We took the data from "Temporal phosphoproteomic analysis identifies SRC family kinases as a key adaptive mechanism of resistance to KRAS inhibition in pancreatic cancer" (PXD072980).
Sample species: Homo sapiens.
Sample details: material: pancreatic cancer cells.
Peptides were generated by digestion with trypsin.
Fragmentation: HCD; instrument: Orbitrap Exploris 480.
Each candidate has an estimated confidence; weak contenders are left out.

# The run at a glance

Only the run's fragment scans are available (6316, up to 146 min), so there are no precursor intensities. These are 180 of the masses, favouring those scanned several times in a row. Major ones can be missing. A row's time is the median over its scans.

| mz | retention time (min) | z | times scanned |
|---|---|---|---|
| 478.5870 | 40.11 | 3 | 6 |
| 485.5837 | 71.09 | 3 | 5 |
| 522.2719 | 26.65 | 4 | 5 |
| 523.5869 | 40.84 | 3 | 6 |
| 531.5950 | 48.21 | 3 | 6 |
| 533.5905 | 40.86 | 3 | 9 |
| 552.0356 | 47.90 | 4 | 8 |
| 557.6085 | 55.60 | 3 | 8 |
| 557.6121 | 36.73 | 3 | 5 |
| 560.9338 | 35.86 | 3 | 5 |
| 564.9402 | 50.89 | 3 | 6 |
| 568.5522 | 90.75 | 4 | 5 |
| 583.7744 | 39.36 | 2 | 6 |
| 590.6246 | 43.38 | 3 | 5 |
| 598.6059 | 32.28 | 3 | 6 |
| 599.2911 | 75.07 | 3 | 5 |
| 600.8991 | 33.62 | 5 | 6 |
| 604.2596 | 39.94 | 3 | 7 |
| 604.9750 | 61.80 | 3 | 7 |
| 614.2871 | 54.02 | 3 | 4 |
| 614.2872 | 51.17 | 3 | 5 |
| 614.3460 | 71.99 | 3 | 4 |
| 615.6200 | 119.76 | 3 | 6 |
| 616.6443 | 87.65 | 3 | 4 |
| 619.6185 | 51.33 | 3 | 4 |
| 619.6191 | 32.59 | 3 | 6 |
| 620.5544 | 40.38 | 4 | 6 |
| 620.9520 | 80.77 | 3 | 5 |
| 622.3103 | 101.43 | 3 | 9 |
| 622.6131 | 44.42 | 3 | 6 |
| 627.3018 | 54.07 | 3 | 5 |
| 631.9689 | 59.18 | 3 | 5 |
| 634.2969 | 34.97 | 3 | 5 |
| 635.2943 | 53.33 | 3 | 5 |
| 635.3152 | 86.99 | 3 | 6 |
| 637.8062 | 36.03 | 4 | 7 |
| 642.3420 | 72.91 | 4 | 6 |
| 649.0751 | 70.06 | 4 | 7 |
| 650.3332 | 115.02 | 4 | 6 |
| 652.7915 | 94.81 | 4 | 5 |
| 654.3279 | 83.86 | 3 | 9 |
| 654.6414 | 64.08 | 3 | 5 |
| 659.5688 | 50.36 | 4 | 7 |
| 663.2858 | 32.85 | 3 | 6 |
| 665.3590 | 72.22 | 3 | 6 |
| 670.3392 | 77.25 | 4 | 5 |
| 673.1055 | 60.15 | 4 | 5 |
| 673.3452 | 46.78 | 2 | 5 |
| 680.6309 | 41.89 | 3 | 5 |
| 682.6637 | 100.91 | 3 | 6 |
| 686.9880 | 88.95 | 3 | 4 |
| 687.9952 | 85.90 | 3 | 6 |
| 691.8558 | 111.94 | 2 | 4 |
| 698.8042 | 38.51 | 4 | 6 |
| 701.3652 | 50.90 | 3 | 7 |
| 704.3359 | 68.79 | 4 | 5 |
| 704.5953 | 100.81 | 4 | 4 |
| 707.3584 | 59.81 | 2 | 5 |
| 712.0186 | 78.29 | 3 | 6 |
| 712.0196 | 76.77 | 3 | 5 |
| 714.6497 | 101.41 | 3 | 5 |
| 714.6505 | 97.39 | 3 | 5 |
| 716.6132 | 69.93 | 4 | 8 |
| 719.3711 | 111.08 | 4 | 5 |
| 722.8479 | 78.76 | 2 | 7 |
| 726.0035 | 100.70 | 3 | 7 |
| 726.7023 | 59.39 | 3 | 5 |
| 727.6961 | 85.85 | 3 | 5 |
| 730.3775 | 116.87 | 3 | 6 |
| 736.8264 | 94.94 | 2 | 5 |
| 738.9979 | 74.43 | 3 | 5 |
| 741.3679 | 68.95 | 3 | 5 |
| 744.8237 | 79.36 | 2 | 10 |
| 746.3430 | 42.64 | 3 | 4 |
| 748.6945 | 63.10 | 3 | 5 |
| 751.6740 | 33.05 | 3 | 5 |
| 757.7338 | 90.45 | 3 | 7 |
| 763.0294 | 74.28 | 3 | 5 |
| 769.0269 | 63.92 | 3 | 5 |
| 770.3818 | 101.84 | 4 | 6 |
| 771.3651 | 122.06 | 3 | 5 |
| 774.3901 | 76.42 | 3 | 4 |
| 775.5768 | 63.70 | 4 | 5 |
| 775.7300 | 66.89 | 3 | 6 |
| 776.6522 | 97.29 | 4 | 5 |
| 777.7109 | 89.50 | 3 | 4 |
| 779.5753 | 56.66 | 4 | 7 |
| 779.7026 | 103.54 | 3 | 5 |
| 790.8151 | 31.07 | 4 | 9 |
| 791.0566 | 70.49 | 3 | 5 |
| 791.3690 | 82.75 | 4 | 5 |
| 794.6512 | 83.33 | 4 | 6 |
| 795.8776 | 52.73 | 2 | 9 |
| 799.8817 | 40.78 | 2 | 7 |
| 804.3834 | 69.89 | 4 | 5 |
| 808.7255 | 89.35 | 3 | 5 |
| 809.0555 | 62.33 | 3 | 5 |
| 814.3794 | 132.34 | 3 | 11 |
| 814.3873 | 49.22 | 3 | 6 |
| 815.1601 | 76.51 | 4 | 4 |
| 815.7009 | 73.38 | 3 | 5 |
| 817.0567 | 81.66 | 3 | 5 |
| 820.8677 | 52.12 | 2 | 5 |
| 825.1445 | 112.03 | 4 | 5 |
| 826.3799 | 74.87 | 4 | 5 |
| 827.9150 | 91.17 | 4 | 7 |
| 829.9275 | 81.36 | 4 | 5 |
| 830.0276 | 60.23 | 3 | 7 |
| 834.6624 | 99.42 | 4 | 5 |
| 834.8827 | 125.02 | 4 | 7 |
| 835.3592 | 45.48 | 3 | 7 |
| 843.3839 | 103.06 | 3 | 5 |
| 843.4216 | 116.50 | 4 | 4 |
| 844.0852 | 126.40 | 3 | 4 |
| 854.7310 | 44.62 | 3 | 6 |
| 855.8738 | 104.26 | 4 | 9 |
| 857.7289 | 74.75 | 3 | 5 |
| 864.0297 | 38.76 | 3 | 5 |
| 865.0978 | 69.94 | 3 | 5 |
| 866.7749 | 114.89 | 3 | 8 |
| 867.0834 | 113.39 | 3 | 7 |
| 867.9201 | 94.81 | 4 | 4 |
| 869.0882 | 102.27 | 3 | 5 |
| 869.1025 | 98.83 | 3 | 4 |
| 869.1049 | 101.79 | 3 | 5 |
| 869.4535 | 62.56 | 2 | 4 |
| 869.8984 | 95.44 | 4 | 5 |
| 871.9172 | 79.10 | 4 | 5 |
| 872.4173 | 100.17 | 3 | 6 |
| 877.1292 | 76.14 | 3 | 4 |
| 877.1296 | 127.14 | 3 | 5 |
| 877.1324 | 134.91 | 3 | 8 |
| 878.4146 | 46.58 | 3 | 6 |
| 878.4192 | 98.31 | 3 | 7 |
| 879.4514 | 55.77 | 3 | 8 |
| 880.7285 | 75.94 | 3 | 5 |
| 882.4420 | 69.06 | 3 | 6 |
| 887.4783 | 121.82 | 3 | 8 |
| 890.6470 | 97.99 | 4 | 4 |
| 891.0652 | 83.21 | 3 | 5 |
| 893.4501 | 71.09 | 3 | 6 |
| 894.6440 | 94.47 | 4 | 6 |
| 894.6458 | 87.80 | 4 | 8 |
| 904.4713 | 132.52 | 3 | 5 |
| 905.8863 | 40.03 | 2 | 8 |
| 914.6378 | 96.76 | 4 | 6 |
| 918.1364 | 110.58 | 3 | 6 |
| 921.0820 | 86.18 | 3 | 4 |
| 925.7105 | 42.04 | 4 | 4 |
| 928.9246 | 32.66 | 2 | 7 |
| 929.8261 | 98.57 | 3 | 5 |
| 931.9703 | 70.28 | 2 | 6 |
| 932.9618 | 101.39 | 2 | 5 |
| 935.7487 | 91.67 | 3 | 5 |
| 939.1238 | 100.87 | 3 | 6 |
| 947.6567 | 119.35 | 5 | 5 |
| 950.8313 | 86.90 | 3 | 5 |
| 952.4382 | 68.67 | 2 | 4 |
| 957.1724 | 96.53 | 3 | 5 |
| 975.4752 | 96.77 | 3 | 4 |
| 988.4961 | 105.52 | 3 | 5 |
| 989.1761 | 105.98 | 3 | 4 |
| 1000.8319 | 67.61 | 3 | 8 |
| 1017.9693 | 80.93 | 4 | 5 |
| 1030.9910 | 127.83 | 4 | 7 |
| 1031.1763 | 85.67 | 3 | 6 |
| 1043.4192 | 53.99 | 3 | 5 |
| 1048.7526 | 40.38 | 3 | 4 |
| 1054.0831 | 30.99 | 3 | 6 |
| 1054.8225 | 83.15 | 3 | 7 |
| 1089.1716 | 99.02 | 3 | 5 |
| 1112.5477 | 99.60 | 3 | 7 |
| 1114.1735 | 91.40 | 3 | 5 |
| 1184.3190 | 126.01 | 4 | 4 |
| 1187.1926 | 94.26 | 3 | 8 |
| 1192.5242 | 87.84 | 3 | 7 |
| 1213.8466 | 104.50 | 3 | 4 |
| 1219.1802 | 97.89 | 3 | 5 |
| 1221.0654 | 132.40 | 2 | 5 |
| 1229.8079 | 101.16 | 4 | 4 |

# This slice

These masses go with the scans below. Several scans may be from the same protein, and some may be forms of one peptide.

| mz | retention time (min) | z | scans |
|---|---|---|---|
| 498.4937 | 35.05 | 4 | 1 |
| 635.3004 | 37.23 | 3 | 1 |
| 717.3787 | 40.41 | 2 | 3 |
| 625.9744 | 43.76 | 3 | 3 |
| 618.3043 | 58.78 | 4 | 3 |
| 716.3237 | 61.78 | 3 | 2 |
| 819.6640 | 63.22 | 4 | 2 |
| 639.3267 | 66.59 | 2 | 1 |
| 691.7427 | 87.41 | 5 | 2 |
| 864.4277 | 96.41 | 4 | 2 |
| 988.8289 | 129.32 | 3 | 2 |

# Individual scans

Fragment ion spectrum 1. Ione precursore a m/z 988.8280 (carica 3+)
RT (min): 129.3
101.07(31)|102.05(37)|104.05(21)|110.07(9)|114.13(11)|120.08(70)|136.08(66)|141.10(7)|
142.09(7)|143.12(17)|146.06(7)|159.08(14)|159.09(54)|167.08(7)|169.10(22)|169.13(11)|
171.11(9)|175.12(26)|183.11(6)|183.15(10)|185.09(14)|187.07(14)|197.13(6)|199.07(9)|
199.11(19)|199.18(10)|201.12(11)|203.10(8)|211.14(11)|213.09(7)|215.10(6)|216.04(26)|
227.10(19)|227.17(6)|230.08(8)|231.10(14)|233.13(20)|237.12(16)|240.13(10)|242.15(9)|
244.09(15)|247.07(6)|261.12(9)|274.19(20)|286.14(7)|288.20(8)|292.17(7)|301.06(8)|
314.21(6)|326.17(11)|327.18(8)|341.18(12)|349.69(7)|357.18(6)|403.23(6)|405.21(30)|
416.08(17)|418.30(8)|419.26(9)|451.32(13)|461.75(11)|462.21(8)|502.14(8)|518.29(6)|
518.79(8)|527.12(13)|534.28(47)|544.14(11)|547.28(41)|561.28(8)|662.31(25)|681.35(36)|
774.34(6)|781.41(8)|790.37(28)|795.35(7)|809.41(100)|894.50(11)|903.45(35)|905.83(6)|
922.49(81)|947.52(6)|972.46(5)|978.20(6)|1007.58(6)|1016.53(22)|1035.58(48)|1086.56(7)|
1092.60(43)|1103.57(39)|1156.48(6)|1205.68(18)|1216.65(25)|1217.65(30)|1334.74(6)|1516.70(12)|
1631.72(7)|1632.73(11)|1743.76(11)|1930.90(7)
Fragment ions: y1 +R (175.12) | y2 +V (274.19) | y3 +E (403.23) | y5 +SG (547.28) | y6 +D (662.31) | y7 +Q (790.37) | y8 +L (903.45) | y9 +L (1016.53) | y10 +S (1103.57) | y11 +L (1216.65) | y13 +GY[Phospho] (1516.70) | y14 +D (1631.72) | b1 +[TMTpro]-N (419.26) | b2 +D (534.28) | b3 +F (681.35) | b4 +Q (809.41) | b5 +L (922.49) | b6 +I (1035.58) | b7 +G (1092.60) | b8 +I (1205.68) | a4 (781.41) | a5 (894.50) | a6 (1007.58) | internal IG-CO (143.12) | internal GE-CO (159.08) | internal IG (171.11) | internal LS-H2O (183.11) | internal GE (187.07) | internal LI-CO (199.18) | internal LS (201.12) | internal LI (227.17) | internal QL (242.15) | internal QD (244.09) | internal GEV (286.14) | internal GY[Phospho] (301.06) | internal LSL (314.21) | internal IQD (357.18) | internal DGY[Phospho] (416.08) | internal QDGY[Phospho] (544.14) | Imm-Q (101.07) | Imm-E (102.05) | Imm-F (120.08) | Imm-Y (136.08) | Imm-Y(ph) (216.04) | y11 isotope (1217.65) | y14 isotope (1632.73)
Top hit: [TMTpro]-NDFQLIGIQDGY[Phospho]LSLLQDSGEVR
Estimated confidence: 99%
Next best: -
Protein: Eukaryotic translation initiation factor 5A-1 (EIF5A, P63241)

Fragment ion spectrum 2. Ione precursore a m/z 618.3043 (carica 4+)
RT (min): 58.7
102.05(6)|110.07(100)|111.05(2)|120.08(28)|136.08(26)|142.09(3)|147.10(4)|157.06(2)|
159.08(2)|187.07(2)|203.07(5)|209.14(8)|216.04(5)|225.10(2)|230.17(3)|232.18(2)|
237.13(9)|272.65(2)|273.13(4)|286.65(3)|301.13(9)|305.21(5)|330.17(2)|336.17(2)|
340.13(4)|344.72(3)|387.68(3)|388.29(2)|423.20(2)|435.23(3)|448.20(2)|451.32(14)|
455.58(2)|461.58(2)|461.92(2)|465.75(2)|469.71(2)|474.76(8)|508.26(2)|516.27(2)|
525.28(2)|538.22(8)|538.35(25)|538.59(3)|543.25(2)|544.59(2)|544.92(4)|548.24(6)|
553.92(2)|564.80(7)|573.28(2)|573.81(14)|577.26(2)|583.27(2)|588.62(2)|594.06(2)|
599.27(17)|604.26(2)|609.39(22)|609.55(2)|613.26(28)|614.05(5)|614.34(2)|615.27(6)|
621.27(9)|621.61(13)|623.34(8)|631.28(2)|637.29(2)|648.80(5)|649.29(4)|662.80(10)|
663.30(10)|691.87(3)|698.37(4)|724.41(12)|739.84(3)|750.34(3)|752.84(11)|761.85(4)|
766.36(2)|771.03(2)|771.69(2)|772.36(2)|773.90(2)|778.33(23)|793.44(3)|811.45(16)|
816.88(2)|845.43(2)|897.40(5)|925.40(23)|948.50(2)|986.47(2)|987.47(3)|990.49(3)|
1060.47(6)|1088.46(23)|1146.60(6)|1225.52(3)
Fragment ions: y1 +K[TMTpro] (451.32) | y2 +S (538.35) | y3 +A (609.39) | y4 +D (724.41) | y5 +S (811.45) | y6 +H (948.50) | y6++ (474.76) | y7++ +T (525.28) | y8 +P (1146.60) | y8++ (573.81) | y9++ +V (623.34) | y10++ +H (691.87) | y10+++ (461.58) | b1 +[TMTpro]-Y[Phospho] (548.24) | b2 +T (649.29) | b3 +E (778.33) | b4 +F (925.40) | b5 +Y (1088.46) | b6 +H (1225.52) | b6++ (613.26) | b7++ +V (662.80) | b9++ +PT (761.85) | b10+++ +H (553.92) | b12+++ +SD (621.27) | y5-H2O (793.44) | y6-H2O++ (465.75) | y7-H2O++ (516.27) | y8-H2O++ (564.80) | y9-H2O++ (614.34) | b2-H2O (631.28) | b6-H2O++ (604.26) | b9-H2O++ (752.84) | a3 (750.34) | a4 (897.40) | a5 (1060.47) | parent-NH3++++ (614.05) | internal AS (159.08) | internal DA (187.07) | internal SD (203.07) | internal HV-CO (209.14) | internal HS (225.10) | internal HV (237.13) | internal YH-CO (273.13) | internal YH (301.13) | internal PTH (336.17) | internal HSD (340.13) | internal PTHS (423.20) | internal HVPT (435.23) | internal FYH (448.20) | internal PTHSD (538.22) | Imm-E (102.05) | Imm-H (110.07) | Imm-F (120.08) | Imm-Y (136.08) | Imm-Y(ph) (216.04) | intact tag (305.21) | y10+++ isotope (461.92) | b12+++ isotope (621.61) | b7++ isotope (663.30)
Top hit: [TMTpro]-Y[Phospho]TEFYHVPTHSDASK[TMTpro]
Estimated confidence: 99%
Next best: -
Protein: PDZ and LIM domain protein 5 (PDLIM5, Q96HC4)

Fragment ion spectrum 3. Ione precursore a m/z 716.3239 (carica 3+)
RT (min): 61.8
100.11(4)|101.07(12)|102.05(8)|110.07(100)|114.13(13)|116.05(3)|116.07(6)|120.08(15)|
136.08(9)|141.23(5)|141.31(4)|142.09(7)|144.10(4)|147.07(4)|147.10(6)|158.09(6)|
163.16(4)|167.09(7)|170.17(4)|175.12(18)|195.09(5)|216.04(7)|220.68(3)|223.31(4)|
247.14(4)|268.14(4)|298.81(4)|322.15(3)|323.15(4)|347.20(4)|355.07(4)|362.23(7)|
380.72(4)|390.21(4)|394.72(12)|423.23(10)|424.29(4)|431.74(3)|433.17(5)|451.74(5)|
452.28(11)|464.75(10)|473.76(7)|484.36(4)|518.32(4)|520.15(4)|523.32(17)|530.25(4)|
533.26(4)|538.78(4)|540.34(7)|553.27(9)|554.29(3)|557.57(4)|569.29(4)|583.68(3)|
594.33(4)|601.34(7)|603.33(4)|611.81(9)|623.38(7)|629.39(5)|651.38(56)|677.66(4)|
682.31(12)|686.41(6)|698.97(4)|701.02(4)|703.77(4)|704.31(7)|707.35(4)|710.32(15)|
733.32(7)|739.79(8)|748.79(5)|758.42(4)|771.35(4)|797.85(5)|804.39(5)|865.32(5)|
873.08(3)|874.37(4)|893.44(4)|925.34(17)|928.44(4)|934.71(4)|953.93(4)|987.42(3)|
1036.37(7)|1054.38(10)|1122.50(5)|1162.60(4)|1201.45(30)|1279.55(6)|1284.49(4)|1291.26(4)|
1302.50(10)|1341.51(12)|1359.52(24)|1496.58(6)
Fragment ions: y1 +R (175.12) | y3 +SQ (390.21) | y4 +Y (553.27) | y5 +E (682.31) | y6 +Y[Phospho] (925.34) | y7 +E (1054.38) | y8 +F (1201.45) | y9 +T (1302.50) | y10 +G (1359.52) | y11 +H (1496.58) | y11++ (748.79) | b1 +[TMTpro]-F (452.28) | b2 +A (523.32) | b3 +Q (651.38) | b4++ +H (394.72) | b5++ +G (423.23) | b6++ +T (473.76) | b8++ +FE (611.81) | b9++ +Y[Phospho] (733.32) | b10++ +E (797.85) | y1-NH3 (158.09) | y7-H2O (1036.37) | y9-H2O (1284.49) | y10-H2O (1341.51) | y11-H2O++ (739.79) | b6-H2O++ (464.75) | b7-NH3++ (538.78) | a1 (424.29) | a3 (623.38) | parent-H2O+++ (710.32) | internal HG-CO (167.09) | internal HG (195.09) | internal QHG (323.15) | internal FEY[Phospho] (520.15) | Imm-Q (101.07) | Imm-E (102.05) | Imm-H (110.07) | Imm-F (120.08) | Imm-Y (136.08) | Imm-Y(ph) (216.04)
Top hit: [TMTpro]-FAQHGTFEY[Phospho]EYSQR
Estimated confidence: 99%
Next best: -
Protein: Splicing factor, proline- and glutamine-rich (SFPQ, P23246)

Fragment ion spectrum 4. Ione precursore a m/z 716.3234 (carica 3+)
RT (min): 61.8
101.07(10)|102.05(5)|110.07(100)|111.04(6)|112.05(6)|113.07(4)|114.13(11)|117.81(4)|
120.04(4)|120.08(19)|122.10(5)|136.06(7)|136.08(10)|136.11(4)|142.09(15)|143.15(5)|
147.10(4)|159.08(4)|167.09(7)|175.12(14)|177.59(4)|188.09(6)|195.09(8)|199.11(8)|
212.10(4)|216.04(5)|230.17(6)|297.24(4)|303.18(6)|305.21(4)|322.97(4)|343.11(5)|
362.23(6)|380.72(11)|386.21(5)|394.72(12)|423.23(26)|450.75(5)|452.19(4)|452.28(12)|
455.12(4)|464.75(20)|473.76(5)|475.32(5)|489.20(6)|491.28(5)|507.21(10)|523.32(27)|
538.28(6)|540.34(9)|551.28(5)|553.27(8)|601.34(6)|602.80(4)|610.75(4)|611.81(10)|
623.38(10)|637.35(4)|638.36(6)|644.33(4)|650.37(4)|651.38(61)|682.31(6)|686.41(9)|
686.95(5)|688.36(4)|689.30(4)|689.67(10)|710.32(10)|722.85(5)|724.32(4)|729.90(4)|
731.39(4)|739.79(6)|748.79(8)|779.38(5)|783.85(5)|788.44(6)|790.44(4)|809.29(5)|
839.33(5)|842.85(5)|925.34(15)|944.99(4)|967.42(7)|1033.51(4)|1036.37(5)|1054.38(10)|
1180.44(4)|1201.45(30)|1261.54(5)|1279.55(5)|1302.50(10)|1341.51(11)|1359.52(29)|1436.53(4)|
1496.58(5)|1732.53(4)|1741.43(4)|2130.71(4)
Same precursor as scan 3 and at about the same time. The peaks in common include scan 3's y5, y6, y7, y8, y9, y10, y11 and y11++.
Fragment ions: y1 +R (175.12) | y2 +Q (303.18) | y4 +YS (553.27) | y5 +E (682.31) | y6 +Y[Phospho] (925.34) | y7 +E (1054.38) | y8 +F (1201.45) | y9 +T (1302.50) | y10 +G (1359.52) | y11 +H (1496.58) | y11++ (748.79) | b1 +[TMTpro]-F (452.28) | b2 +A (523.32) | b3 +Q (651.38) | b4 +H (788.44) | b4++ (394.72) | b5++ +G (423.23) | b6++ +T (473.76) | b8++ +FE (611.81) | y7-H2O (1036.37) | y10-H2O (1341.51) | y11-H2O++ (739.79) | y13-H2O++ (839.33) | b4-NH3++ (386.21) | b6-H2O++ (464.75) | b7-H2O++ (538.28) | b8-H2O++ (602.80) | b9-H2O++ (724.32) | a3 (623.38) | parent-H2O+++ (710.32) | internal GT (159.08) | internal HG-CO (167.09) | internal HG (195.09) | Imm-Q (101.07) | Imm-E (102.05) | Imm-H (110.07) | Imm-F (120.08) | Imm-Y (136.08) | Imm-Y(ph) (216.04) | intact tag (305.21)
Top hit: [TMTpro]-FAQHGTFEY[Phospho]EYSQR
Estimated confidence: 99%
Next best: -
Protein: Splicing factor, proline- and glutamine-rich (SFPQ, P23246)

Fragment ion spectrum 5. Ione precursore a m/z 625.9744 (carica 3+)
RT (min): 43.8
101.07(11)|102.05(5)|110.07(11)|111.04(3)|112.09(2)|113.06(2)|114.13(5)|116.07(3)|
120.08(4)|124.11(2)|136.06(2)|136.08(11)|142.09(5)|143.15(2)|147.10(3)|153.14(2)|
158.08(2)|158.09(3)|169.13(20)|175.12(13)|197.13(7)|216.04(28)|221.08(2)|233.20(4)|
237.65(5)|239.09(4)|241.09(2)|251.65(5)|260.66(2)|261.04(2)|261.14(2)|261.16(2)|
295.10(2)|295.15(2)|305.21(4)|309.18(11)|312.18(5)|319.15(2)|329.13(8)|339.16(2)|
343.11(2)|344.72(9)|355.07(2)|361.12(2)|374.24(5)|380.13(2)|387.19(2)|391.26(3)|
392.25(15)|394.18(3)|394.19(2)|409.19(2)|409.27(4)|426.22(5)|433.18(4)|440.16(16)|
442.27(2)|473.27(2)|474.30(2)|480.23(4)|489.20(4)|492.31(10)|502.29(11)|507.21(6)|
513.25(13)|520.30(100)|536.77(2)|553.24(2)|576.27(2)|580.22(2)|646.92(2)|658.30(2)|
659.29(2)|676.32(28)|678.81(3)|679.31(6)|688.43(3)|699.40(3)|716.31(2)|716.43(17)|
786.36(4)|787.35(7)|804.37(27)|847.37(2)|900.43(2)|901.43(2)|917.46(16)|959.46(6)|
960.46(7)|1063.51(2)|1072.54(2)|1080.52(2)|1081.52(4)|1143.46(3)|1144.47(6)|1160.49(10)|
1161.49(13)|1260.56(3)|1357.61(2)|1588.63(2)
Fragment ions: y1 +R (175.12) | y2 +H (312.18) | y3 +N (426.22) | y4 +S (513.25) | y5 +Y (676.32) | y6 +Q (804.37) | y7 +I (917.46) | y8 +Y[Phospho] (1160.49) | y10++ +PV (678.81) | b1 +[TMTpro]-S (392.25) | b2 +Q (520.30) | b4 +PV (716.43) | b5 +Y[Phospho] (959.46) | b6 +I (1072.54) | y1-NH3 (158.09) | y2-NH3 (295.15) | y3-NH3 (409.19) | y5-H2O (658.30) | y5-NH3 (659.29) | y6-H2O (786.36) | y6-NH3 (787.35) | y6-NH3++ (394.18) | y7-NH3 (900.43) | y8-NH3 (1143.46) | b2-H2O (502.29) | b4-NH3 (699.40) | a2 (492.31) | a4 (688.43) | internal PV-CO (169.13) | internal PV (197.13) | internal VY[Phospho] (343.11) | internal PVY[Phospho] (440.16) | internal PVY[Phospho]I (553.24) | Imm-Q (101.07) | Imm-H (110.07) | Imm-R-NH3 (112.09) | Imm-Y (136.08) | Imm-Y(ph) (216.04) | intact tag (305.21) | b5 isotope (960.46) | y8 isotope (1161.49)
Top hit: [TMTpro]-SQPVY[Phospho]IQYSNHR
Estimated confidence: 99%
Next best: -
Protein: Polypyrimidine tract-binding protein 3 (PTBP3, O95758)

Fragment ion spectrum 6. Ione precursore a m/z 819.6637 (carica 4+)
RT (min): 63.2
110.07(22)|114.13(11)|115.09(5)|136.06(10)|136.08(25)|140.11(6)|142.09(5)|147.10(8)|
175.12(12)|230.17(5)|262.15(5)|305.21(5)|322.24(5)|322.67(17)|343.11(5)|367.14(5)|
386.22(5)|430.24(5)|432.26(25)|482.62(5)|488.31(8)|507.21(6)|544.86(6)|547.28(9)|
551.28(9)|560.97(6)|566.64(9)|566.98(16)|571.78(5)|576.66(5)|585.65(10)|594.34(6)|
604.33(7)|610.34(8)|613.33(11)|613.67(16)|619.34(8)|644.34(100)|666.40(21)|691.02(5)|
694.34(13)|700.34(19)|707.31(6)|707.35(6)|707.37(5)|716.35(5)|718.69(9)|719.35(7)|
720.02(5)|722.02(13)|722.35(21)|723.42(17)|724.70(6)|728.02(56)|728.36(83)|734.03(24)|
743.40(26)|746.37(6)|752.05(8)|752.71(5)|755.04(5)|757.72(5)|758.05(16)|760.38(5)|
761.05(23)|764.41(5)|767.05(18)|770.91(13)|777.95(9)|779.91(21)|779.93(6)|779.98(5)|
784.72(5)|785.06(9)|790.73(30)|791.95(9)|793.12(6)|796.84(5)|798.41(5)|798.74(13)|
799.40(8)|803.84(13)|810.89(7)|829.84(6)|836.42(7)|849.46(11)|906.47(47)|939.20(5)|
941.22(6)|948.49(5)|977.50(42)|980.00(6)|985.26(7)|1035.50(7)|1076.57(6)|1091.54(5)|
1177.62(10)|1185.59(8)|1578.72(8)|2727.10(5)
Fragment ions: y1 +R (175.12) | y4 +VTG (432.26) | y5 +D (547.28) | y6 +P (644.34) | y6++ (322.67) | y7 +V (743.40) | y8 +Y (906.47) | y9 +A (977.50) | y10 +V (1076.57) | y11 +T (1177.62) | y14 +GTY[Phospho] (1578.72) | b3++ +[TMTpro]-K[TMTpro]TH (488.31) | b4++ +I (544.86) | b6++ +QD (666.40) | b7++ +N (723.42) | b7+++ (482.62) | b8++ +H (791.95) | b9++ +D (849.46) | b9+++ (566.64) | b10+++ +G (585.65) | b11+++ +T (619.34) | b12+++ +Y[Phospho] (700.34) | b13+++ +T (734.03) | b14+++ +V (767.05) | b15++ +A (1185.59) | b15+++ (790.73) | b13-H2O++ (1091.54) | internal DNH (367.14) | Imm-H (110.07) | Imm-Y (136.08) | intact tag (305.21) | b9+++ isotope (566.98)
Top hit: [TMTpro]-K[TMTpro]THIQDNHDGTY[Phospho]TVAYVPDVTGR
Estimated confidence: 98%
Next best: -
Protein: Filamin-A (FLNA, P21333)

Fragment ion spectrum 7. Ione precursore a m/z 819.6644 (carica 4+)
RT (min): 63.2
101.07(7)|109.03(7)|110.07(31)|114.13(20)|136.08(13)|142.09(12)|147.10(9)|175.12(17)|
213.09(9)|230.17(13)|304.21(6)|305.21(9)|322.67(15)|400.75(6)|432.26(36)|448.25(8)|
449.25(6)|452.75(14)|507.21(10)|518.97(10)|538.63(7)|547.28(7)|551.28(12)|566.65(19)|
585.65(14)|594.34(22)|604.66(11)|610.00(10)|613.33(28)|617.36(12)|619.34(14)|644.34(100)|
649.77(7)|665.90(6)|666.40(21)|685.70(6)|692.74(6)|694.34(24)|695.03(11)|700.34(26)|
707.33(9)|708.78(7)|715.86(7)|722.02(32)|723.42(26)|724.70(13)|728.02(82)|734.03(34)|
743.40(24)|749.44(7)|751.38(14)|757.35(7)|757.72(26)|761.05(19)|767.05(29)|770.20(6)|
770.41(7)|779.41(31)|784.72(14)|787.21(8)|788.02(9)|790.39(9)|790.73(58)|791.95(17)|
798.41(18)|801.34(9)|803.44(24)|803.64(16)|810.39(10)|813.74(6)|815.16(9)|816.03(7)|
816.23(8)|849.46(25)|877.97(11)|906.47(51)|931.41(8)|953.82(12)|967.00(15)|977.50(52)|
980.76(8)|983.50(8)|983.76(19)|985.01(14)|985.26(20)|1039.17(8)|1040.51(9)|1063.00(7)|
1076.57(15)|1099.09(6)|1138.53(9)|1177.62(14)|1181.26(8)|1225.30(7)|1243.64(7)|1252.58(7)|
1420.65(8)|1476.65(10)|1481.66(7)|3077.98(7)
Same precursor as scan 6 and at about the same time. Recurring here: that scan's y5, y6, y6++, y7, y8, y9, y10 and y11.
Fragment ions: y1 +R (175.12) | y4 +VTG (432.26) | y5 +D (547.28) | y6 +P (644.34) | y6++ (322.67) | y7 +V (743.40) | y8 +Y (906.47) | y9 +A (977.50) | y10 +V (1076.57) | y11 +T (1177.62) | y12 +Y[Phospho] (1420.65) | b6++ (666.40) | b7++ +N (723.42) | b8++ +H (791.95) | b9++ +D (849.46) | b9+++ (566.65) | b10++ +G (877.97) | b10+++ (585.65) | b11+++ +T (619.34) | b12+++ +Y[Phospho] (700.34) | b13+++ +T (734.03) | b14+++ +V (767.05) | b15+++ +A (790.73) | parent-H2O++++ (815.16) | internal PD (213.09) | Imm-Q (101.07) | Imm-H (110.07) | Imm-Y (136.08) | intact tag (305.21)
Top hit: [TMTpro]-K[TMTpro]THIQDNHDGTY[Phospho]TVAYVPDVTGR
Estimated confidence: 98%
Next best: -
Protein: Filamin-A (FLNA, P21333)

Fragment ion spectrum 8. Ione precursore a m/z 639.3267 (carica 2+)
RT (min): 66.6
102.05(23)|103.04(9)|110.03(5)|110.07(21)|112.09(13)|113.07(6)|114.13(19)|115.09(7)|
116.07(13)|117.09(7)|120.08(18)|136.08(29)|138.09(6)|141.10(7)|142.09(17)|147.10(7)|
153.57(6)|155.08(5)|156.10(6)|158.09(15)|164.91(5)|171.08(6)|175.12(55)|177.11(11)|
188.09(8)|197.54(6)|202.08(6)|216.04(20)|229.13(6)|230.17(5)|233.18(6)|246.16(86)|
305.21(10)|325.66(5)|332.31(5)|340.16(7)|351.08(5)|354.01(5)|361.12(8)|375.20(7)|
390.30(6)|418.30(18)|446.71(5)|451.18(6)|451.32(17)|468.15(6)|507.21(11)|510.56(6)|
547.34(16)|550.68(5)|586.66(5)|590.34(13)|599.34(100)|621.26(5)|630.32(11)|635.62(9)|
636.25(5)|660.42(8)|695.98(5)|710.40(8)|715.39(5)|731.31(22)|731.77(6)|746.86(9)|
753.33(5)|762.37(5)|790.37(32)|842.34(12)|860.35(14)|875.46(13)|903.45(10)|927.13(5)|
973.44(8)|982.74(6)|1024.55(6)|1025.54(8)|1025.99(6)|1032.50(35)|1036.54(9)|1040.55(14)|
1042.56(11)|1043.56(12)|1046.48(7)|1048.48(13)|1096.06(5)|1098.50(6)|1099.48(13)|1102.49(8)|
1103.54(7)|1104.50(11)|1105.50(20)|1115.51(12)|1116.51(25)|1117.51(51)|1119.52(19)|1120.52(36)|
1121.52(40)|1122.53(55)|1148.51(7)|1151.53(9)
Fragment ions: y1 +R (175.12) | y2 +A (246.16) | y3 +E (375.20) | y5 +Y[Phospho]I (731.31) | y6 +E (860.35) | b1 +[TMTpro]-I (418.30) | b2 +E (547.34) | b3 +Y[Phospho] (790.37) | b4 +I (903.45) | b5 +E (1032.50) | b6 +A (1103.54) | y1-NH3 (158.09) | y2-NH3 (229.13) | y6-H2O (842.34) | a1 (390.30) | a3 (762.37) | a4 (875.46) | parent-H3PO4++ (590.34) | parent-H2O++ (630.32) | Imm-E (102.05) | Imm-R-NH3 (112.09) | Imm-Y (136.08) | Imm-Y(ph) (216.04) | intact tag (305.21)
Top hit: [TMTpro]-IEY[Phospho]IEAR
Estimated confidence: 99%
Next best: -
Protein: Protein BRICK1 (BRK1, Q8WUW1)

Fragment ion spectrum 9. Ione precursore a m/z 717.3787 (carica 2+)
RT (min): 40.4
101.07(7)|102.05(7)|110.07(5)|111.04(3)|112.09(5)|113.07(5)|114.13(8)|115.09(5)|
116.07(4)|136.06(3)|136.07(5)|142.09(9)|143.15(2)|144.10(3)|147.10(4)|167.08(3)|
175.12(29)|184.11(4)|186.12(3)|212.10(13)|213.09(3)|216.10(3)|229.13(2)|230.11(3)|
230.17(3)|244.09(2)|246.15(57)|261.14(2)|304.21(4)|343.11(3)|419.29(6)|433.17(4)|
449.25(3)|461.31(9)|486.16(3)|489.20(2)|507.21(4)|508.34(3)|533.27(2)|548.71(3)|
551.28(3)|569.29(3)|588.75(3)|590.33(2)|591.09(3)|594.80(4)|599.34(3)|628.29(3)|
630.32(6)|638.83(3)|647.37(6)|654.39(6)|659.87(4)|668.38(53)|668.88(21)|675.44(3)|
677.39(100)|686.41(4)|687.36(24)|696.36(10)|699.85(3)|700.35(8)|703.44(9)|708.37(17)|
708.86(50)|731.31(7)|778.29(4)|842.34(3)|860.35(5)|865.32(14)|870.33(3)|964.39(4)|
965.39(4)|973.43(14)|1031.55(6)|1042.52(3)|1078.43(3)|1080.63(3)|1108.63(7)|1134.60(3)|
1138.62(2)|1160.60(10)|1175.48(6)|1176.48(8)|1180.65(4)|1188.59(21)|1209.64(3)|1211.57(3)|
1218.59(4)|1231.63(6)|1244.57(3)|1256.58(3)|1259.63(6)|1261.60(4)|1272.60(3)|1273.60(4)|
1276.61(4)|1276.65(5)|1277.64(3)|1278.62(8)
Relative to scan 8, the neutral mass is about 156.10 Da heavier. The peaks in common include scan 8's y1, y2, y5 and y6. Shifted by that mass: that scan's b2 to 703.44 (b3 here), b5 to 1188.59 (b6 here), b6 to 1259.63 (b7 here).
Fragment ions: y1 +R (175.12) | y2 +A (246.15) | y5 +Y[Phospho]IE (731.31) | y6 +E (860.35) | y7 +I (973.43) | b1 +[TMTpro]-R (461.31) | b3 +IE (703.44) | b6 +Y[Phospho]IE (1188.59) | b6++ (594.80) | b7 +A (1259.63) | b7++ (630.32) | y2-NH3 (229.13) | y6-H2O (842.34) | b3-NH3 (686.41) | b5-NH3 (1042.52) | a3 (675.44) | a6 (1160.60) | a7 (1231.63) | parent-H3PO4++ (668.38) | parent-H2O++ (708.37) | parent-NH3++ (708.86) | internal IEY[Phospho] (486.16) | Imm-E (102.05) | Imm-R-NH3 (112.09) | Imm-Y (136.07)
Top hit: [TMTpro]-RIEY[Phospho]IEAR
Estimated confidence: 99%
Next best: -
Protein: Protein BRICK1 (BRK1, Q8WUW1)

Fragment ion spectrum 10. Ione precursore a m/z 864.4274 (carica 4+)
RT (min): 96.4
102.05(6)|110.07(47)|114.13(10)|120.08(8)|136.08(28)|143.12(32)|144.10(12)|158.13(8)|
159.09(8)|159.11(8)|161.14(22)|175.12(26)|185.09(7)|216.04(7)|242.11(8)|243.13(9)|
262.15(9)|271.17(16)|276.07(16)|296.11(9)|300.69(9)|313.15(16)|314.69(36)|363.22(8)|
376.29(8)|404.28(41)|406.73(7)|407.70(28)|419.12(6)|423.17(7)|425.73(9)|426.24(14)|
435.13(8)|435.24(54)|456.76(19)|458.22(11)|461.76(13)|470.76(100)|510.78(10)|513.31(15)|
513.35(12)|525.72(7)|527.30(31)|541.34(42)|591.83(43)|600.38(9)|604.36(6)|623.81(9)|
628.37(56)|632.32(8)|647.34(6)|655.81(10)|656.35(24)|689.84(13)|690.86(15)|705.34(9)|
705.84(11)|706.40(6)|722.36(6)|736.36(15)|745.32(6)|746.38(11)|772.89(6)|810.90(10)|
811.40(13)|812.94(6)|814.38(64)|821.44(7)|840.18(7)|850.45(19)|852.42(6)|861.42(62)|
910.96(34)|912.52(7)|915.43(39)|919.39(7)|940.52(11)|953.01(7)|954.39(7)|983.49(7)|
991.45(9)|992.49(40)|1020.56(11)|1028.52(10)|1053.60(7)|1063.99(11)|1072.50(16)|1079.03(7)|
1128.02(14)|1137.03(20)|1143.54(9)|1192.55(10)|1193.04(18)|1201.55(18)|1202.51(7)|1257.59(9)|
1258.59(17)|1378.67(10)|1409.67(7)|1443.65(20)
Fragment ions: y1 +R (175.12) | y5 (1020.56) | y5++ (510.78) | y7++ +QD (632.32) | y8 +D (1378.67) | y8++ (689.84) | y9++ +I (746.38) | y10++ +E (810.90) | y11++ +T (861.42) | y12++ +V (910.96) | y13++ +Y (992.49) | y14++ +C[Carbamidomethyl] (1072.50) | y15++ +E (1137.03) | y16++ +E (1201.55) | b1 +[TMTpro]-V (404.28) | b2 +H (541.34) | b2++ (271.17) | b3 +S (628.37) | b3++ (314.69) | b4++ +P (363.22) | b5++ +S (406.73) | b6++ +G (435.24) | b7 +A (940.52) | b7++ (470.76) | b8 +L (1053.60) | b8++ (527.30) | b9++ +E (591.83) | b10++ +E (656.35) | b11++ +C[Carbamidomethyl] (736.36) | y7-NH3++ (623.81) | y11-H2O++ (852.42) | y13-H2O++ (983.49) | y14-NH3++ (1063.99) | y15-H2O++ (1128.02) | y16-H2O++ (1192.55) | y16-NH3++ (1193.04) | b6-H2O++ (426.24) | b7-H2O++ (461.76) | b10-H2O++ (647.34) | a1 (376.29) | a2 (513.35) | a3 (600.38) | a7 (912.52) | internal SP (185.09) | internal PSG (242.11) | internal LE (243.13) | internal PSGA (313.15) | internal EEC[Carbamidomethyl] (419.12) | internal C[Carbamidomethyl]YV (423.17) | Imm-E (102.05) | Imm-H (110.07) | Imm-Y (136.08) | Imm-Y(ph) (216.04) | y10++ isotope (811.40)
Top hit: [TMTpro]-VHSPSGALEEC[Carbamidomethyl]YVTEIDQDK[TMTpro]Y[Phospho]AVR
Estimated confidence: 99%
Next best: -
Protein: Filamin-A (FLNA, P21333)

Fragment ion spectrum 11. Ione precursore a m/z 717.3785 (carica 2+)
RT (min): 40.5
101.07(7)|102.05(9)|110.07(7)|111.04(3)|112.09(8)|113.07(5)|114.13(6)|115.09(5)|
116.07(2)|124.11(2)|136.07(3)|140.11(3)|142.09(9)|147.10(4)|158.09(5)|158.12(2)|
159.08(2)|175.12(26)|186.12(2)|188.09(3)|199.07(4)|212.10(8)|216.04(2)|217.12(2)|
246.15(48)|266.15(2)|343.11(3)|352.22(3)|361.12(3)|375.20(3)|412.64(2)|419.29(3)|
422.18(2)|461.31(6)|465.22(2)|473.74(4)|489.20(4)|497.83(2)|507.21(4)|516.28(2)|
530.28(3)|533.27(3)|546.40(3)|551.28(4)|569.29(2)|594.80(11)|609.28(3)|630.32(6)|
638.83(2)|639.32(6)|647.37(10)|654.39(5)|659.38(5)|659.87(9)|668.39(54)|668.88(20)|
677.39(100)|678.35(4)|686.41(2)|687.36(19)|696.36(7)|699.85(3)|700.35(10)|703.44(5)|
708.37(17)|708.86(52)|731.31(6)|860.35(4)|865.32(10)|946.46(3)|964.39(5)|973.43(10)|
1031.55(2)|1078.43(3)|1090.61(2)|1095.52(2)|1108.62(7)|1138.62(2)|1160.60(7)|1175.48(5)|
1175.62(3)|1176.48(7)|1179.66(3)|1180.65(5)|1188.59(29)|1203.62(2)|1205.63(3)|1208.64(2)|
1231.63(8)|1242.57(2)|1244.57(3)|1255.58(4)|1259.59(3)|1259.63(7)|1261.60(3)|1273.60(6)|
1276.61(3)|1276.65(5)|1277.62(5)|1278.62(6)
Same precursor as scan 9 and at about the same time. Shared peaks include that scan's b6++, b7, b7++, y1, y2, y5, y6 and y7.
Fragment ions: y1 +R (175.12) | y2 +A (246.15) | y3 +E (375.20) | y5 +Y[Phospho]I (731.31) | y6 +E (860.35) | y7 +I (973.43) | b1 +[TMTpro]-R (461.31) | b3 +IE (703.44) | b4 +Y[Phospho] (946.46) | b4++ (473.74) | b5++ +I (530.28) | b6 +E (1188.59) | b6++ (594.80) | b7 +A (1259.63) | b7++ (630.32) | y1-NH3 (158.09) | b3-NH3 (686.41) | b4-NH3++ (465.22) | a2 (546.40) | a6 (1160.60) | a7 (1231.63) | parent-H3PO4++ (668.39) | parent-H2O++ (708.37) | parent-NH3++ (708.86) | Imm-E (102.05) | Imm-R-NH3 (112.09) | Imm-Y (136.07) | Imm-Y(ph) (216.04)
Top hit: [TMTpro]-RIEY[Phospho]IEAR
Estimated confidence: 99%
Next best: -
Protein: Protein BRICK1 (BRK1, Q8WUW1)

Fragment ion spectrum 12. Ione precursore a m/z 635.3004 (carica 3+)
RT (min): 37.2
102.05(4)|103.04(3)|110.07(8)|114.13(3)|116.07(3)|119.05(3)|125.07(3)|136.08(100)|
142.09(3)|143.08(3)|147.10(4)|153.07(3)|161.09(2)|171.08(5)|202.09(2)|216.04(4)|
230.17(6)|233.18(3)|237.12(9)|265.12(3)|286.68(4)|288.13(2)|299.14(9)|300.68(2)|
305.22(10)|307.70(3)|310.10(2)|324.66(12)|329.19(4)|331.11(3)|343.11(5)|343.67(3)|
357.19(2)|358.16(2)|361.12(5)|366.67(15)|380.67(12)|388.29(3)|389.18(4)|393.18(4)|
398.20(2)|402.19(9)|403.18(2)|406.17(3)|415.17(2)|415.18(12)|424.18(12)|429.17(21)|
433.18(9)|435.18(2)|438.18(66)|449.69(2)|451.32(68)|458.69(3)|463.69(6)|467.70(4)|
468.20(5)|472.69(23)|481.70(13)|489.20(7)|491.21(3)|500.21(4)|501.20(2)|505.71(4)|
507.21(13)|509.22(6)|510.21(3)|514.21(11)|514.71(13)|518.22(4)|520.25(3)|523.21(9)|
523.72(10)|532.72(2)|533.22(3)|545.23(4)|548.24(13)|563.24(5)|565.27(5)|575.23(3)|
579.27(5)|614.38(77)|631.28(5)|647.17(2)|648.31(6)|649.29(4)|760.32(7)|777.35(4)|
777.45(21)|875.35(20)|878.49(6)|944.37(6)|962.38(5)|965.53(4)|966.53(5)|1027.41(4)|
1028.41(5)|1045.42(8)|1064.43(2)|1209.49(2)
Fragment ions: y1 +K[TMTpro] (451.32) | b4 (433.18) | b9 (962.38) | b4-H2O (415.17) | b9-H2O (944.37) | Imm-E (102.05) | intact tag (305.22)
Top hit: [Acetyl]-MSTADALDDENTFK[TMTpro]
Estimated confidence: 60%
Next best: -
Protein: Double-strand break repair protein MRE11 (MRE11, P49959), if the peptide is right

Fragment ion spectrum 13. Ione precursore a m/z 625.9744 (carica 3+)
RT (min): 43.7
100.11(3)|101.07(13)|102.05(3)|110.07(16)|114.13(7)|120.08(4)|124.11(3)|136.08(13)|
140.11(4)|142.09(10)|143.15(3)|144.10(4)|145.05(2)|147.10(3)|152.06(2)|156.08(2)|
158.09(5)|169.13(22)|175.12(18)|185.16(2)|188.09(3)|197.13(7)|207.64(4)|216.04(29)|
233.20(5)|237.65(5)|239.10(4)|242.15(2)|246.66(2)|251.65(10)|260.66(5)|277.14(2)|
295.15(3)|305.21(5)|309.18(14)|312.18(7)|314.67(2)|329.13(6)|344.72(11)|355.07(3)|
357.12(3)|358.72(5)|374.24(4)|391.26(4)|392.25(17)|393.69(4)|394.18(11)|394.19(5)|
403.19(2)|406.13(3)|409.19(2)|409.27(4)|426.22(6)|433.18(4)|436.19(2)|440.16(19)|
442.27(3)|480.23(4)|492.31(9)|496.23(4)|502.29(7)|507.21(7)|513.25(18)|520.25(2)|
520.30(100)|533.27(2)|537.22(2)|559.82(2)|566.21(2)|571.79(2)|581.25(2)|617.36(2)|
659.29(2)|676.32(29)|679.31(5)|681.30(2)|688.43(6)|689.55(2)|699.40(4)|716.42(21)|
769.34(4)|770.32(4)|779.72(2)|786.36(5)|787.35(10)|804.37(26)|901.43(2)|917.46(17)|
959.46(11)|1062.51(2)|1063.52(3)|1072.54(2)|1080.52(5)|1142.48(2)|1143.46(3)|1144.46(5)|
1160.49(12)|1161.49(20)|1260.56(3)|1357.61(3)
The same precursor as scan 5 and at about the same time. The peaks in common include that scan's y1, y2, y3, y4, y5, y6, y7 and y8.
Fragment ions: y1 +R (175.12) | y2 +H (312.18) | y3 +N (426.22) | y4 +S (513.25) | y5 +Y (676.32) | y6 +Q (804.37) | y7 +I (917.46) | y8 +Y[Phospho] (1160.49) | b1 +[TMTpro]-S (392.25) | b2 +Q (520.30) | b3 +P (617.36) | b4 +V (716.42) | b5 +Y[Phospho] (959.46) | b6 +I (1072.54) | y1-NH3 (158.09) | y2-NH3 (295.15) | y3-NH3 (409.19) | y4-NH3 (496.23) | y5-NH3 (659.29) | y6-H2O (786.36) | y6-NH3 (787.35) | y6-H2O++ (393.69) | y6-NH3++ (394.18) | y8-H2O (1142.48) | y8-NH3 (1143.46) | b2-H2O (502.29) | b4-NH3 (699.40) | a2 (492.31) | a4 (688.43) | internal PV-CO (169.13) | internal PV (197.13) | internal IQ (242.15) | internal Y[Phospho]I-CO (329.13) | internal Y[Phospho]I (357.12) | internal PVY[Phospho] (440.16) | internal PVY[Phospho]IQ (681.30) | Imm-Q (101.07) | Imm-H (110.07) | Imm-Y (136.08) | Imm-Y(ph) (216.04) | intact tag (305.21)
Top hit: [TMTpro]-SQPVY[Phospho]IQYSNHR
Estimated confidence: 99%
Next best: -
Protein: Polypyrimidine tract-binding protein 3 (PTBP3, O95758)

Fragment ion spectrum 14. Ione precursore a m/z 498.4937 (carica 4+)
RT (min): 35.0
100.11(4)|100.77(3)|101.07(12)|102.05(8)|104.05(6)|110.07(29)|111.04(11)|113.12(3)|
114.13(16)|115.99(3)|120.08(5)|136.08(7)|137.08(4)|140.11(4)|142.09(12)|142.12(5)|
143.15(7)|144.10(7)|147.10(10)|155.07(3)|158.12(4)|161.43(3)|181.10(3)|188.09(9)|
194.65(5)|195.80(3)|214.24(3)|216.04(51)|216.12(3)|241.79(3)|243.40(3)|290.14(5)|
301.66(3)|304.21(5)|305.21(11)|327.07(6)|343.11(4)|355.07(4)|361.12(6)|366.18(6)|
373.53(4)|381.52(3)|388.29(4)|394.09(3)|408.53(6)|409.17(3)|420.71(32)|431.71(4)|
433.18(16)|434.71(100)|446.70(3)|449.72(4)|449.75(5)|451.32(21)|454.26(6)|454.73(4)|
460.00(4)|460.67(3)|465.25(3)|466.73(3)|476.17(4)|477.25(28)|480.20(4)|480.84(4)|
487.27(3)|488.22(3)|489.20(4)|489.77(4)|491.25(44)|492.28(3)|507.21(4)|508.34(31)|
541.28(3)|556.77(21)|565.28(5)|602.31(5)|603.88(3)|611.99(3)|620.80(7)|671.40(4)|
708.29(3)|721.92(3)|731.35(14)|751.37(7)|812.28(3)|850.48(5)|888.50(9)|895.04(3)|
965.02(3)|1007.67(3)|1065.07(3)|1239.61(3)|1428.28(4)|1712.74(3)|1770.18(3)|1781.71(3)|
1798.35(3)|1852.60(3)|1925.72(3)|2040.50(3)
Fragment ions: y1 +K[TMTpro] (451.32) | y2 +G (508.34) | y3 +Y[Phospho] (751.37) | b1 +[TMTpro]-C[Carbamidomethyl] (465.25) | b2 +H (602.31) | b2++ (301.66) | b3 +E (731.35) | b3++ (366.18) | b4++ +H (434.71) | b4+++ (290.14) | b5++ +L (491.25) | b6++ +M (556.77) | b7++ +Q (620.80) | y4-NH3++ (431.71) | Imm-Q (101.07) | Imm-E (102.05) | Imm-M (104.05) | Imm-H (110.07) | Imm-Y (136.08) | Imm-Y(ph) (216.04) | intact tag (305.21)
Top hit: [TMTpro]-C[Carbamidomethyl]HEHLMQY[Phospho]GK[TMTpro]
Estimated confidence: 99%
Next best: -
Protein: Circadian locomoter output cycles protein kaput (CLOCK, O15516)

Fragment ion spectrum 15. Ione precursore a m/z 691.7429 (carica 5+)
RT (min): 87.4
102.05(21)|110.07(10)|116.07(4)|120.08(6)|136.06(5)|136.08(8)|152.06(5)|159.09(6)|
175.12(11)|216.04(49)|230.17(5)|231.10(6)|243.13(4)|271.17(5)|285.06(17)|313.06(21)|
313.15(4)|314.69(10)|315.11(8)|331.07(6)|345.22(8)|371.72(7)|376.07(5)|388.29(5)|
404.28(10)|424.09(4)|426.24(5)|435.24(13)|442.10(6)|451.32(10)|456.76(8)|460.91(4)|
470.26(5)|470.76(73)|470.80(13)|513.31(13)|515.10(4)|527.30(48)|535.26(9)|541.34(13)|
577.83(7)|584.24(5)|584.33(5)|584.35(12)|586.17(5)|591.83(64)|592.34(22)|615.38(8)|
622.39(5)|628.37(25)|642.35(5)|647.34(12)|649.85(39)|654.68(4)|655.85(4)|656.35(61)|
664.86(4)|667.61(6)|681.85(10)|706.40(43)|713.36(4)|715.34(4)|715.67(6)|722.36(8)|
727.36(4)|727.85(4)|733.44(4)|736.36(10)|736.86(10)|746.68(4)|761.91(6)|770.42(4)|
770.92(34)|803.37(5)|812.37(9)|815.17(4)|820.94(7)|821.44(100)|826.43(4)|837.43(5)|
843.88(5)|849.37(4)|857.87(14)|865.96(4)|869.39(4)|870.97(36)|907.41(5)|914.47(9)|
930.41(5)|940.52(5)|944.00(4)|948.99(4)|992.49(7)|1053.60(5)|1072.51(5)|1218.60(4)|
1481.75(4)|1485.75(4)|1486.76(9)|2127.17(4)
The same neutral mass as scan 10, in a different charge state, but 9 min earlier. A modification may sit on another residue here, which would move the fragments between the two sites. Recurring here: scan 10's b8, b8++, b9++, b10++, b11++, y1, y13++ and y14++.
Fragment ions: y1 +R (175.12) | y3 +AV (345.22) | y5++ +K[TMTpro]Y (470.80) | y7++ +QD (592.34) | y8++ +D (649.85) | y9++ +I (706.40) | y10++ +E (770.92) | y11++ +T (821.44) | y12++ +V (870.97) | y13++ +Y[Phospho] (992.49) | y14++ +C[Carbamidomethyl] (1072.51) | y14+++ (715.34) | b1 +[TMTpro]-V (404.28) | b2 +H (541.34) | b2++ (271.17) | b3 +S (628.37) | b3++ (314.69) | b6++ +PSG (435.24) | b7 +A (940.52) | b7++ (470.76) | b8 +L (1053.60) | b8++ (527.30) | b9++ +E (591.83) | b10++ +E (656.35) | b11++ +C[Carbamidomethyl] (736.36) | b12++ +Y[Phospho] (857.87) | b13++ +V (907.41) | y10-H2O++ (761.91) | b6-H2O++ (426.24) | b10-H2O++ (647.34) | b11-H2O++ (727.36) | internal TE (231.10) | internal LE (243.13) | internal PSGA (313.15) | Imm-E (102.05) | Imm-H (110.07) | Imm-Y (136.08) | Imm-Y(ph) (216.04) | y14+++ isotope (715.67) | b11-H2O++ isotope (727.85) | b11++ isotope (736.86)
Top hit: [TMTpro]-VHSPSGALEEC[Carbamidomethyl]Y[Phospho]VTEIDQDK[TMTpro]YAVR
Estimated confidence: 99%
Next best: -
Protein: Filamin-A (FLNA, P21333)

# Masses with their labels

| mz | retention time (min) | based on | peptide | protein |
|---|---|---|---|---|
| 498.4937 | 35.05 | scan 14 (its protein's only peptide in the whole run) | [TMTpro]-C[Carbamidomethyl]HEHLMQY[Phospho]GK[TMTpro] | CLOCK (rests on one peptide) |
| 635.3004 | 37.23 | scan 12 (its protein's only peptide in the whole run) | [Acetyl]-MSTADALDDENTFK[TMTpro] (uncertain) | MRE11, if the peptide is right (rests on one peptide) |
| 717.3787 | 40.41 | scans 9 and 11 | [TMTpro]-RIEY[Phospho]IEAR | BRK1 |
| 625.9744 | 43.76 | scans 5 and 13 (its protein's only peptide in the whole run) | [TMTpro]-SQPVY[Phospho]IQYSNHR | PTBP3 (rests on one peptide) |
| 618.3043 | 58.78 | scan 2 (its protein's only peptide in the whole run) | [TMTpro]-Y[Phospho]TEFYHVPTHSDASK[TMTpro] | PDLIM5 (rests on one peptide) |
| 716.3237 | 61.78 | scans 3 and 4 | [TMTpro]-FAQHGTFEY[Phospho]EYSQR | SFPQ |
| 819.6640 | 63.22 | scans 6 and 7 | [TMTpro]-K[TMTpro]THIQDNHDGTY[Phospho]TVAYVPDVTGR | FLNA |
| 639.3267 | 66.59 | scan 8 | [TMTpro]-IEY[Phospho]IEAR | BRK1 |
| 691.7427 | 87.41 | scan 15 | [TMTpro]-VHSPSGALEEC[Carbamidomethyl]Y[Phospho]VTEIDQDK[TMTpro]YAVR | FLNA |
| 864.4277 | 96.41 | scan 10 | [TMTpro]-VHSPSGALEEC[Carbamidomethyl]YVTEIDQDK[TMTpro]Y[Phospho]AVR | FLNA |
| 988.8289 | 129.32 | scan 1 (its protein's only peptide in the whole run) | [TMTpro]-NDFQLIGIQDGY[Phospho]LSLLQDSGEVR | EIF5A (rests on one peptide) |

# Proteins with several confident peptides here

- Scans 6, 7, 10 and 15: 2 peptides of Filamin-A (FLNA, P21333). These scans cover residues 1593-1615 and 2368-2391 of its 2647 residues.
- Scans 8, 9 and 11: 2 peptides of Protein BRICK1 (BRK1, Q8WUW1). These scans cover residues 60-67 of its 75 residues.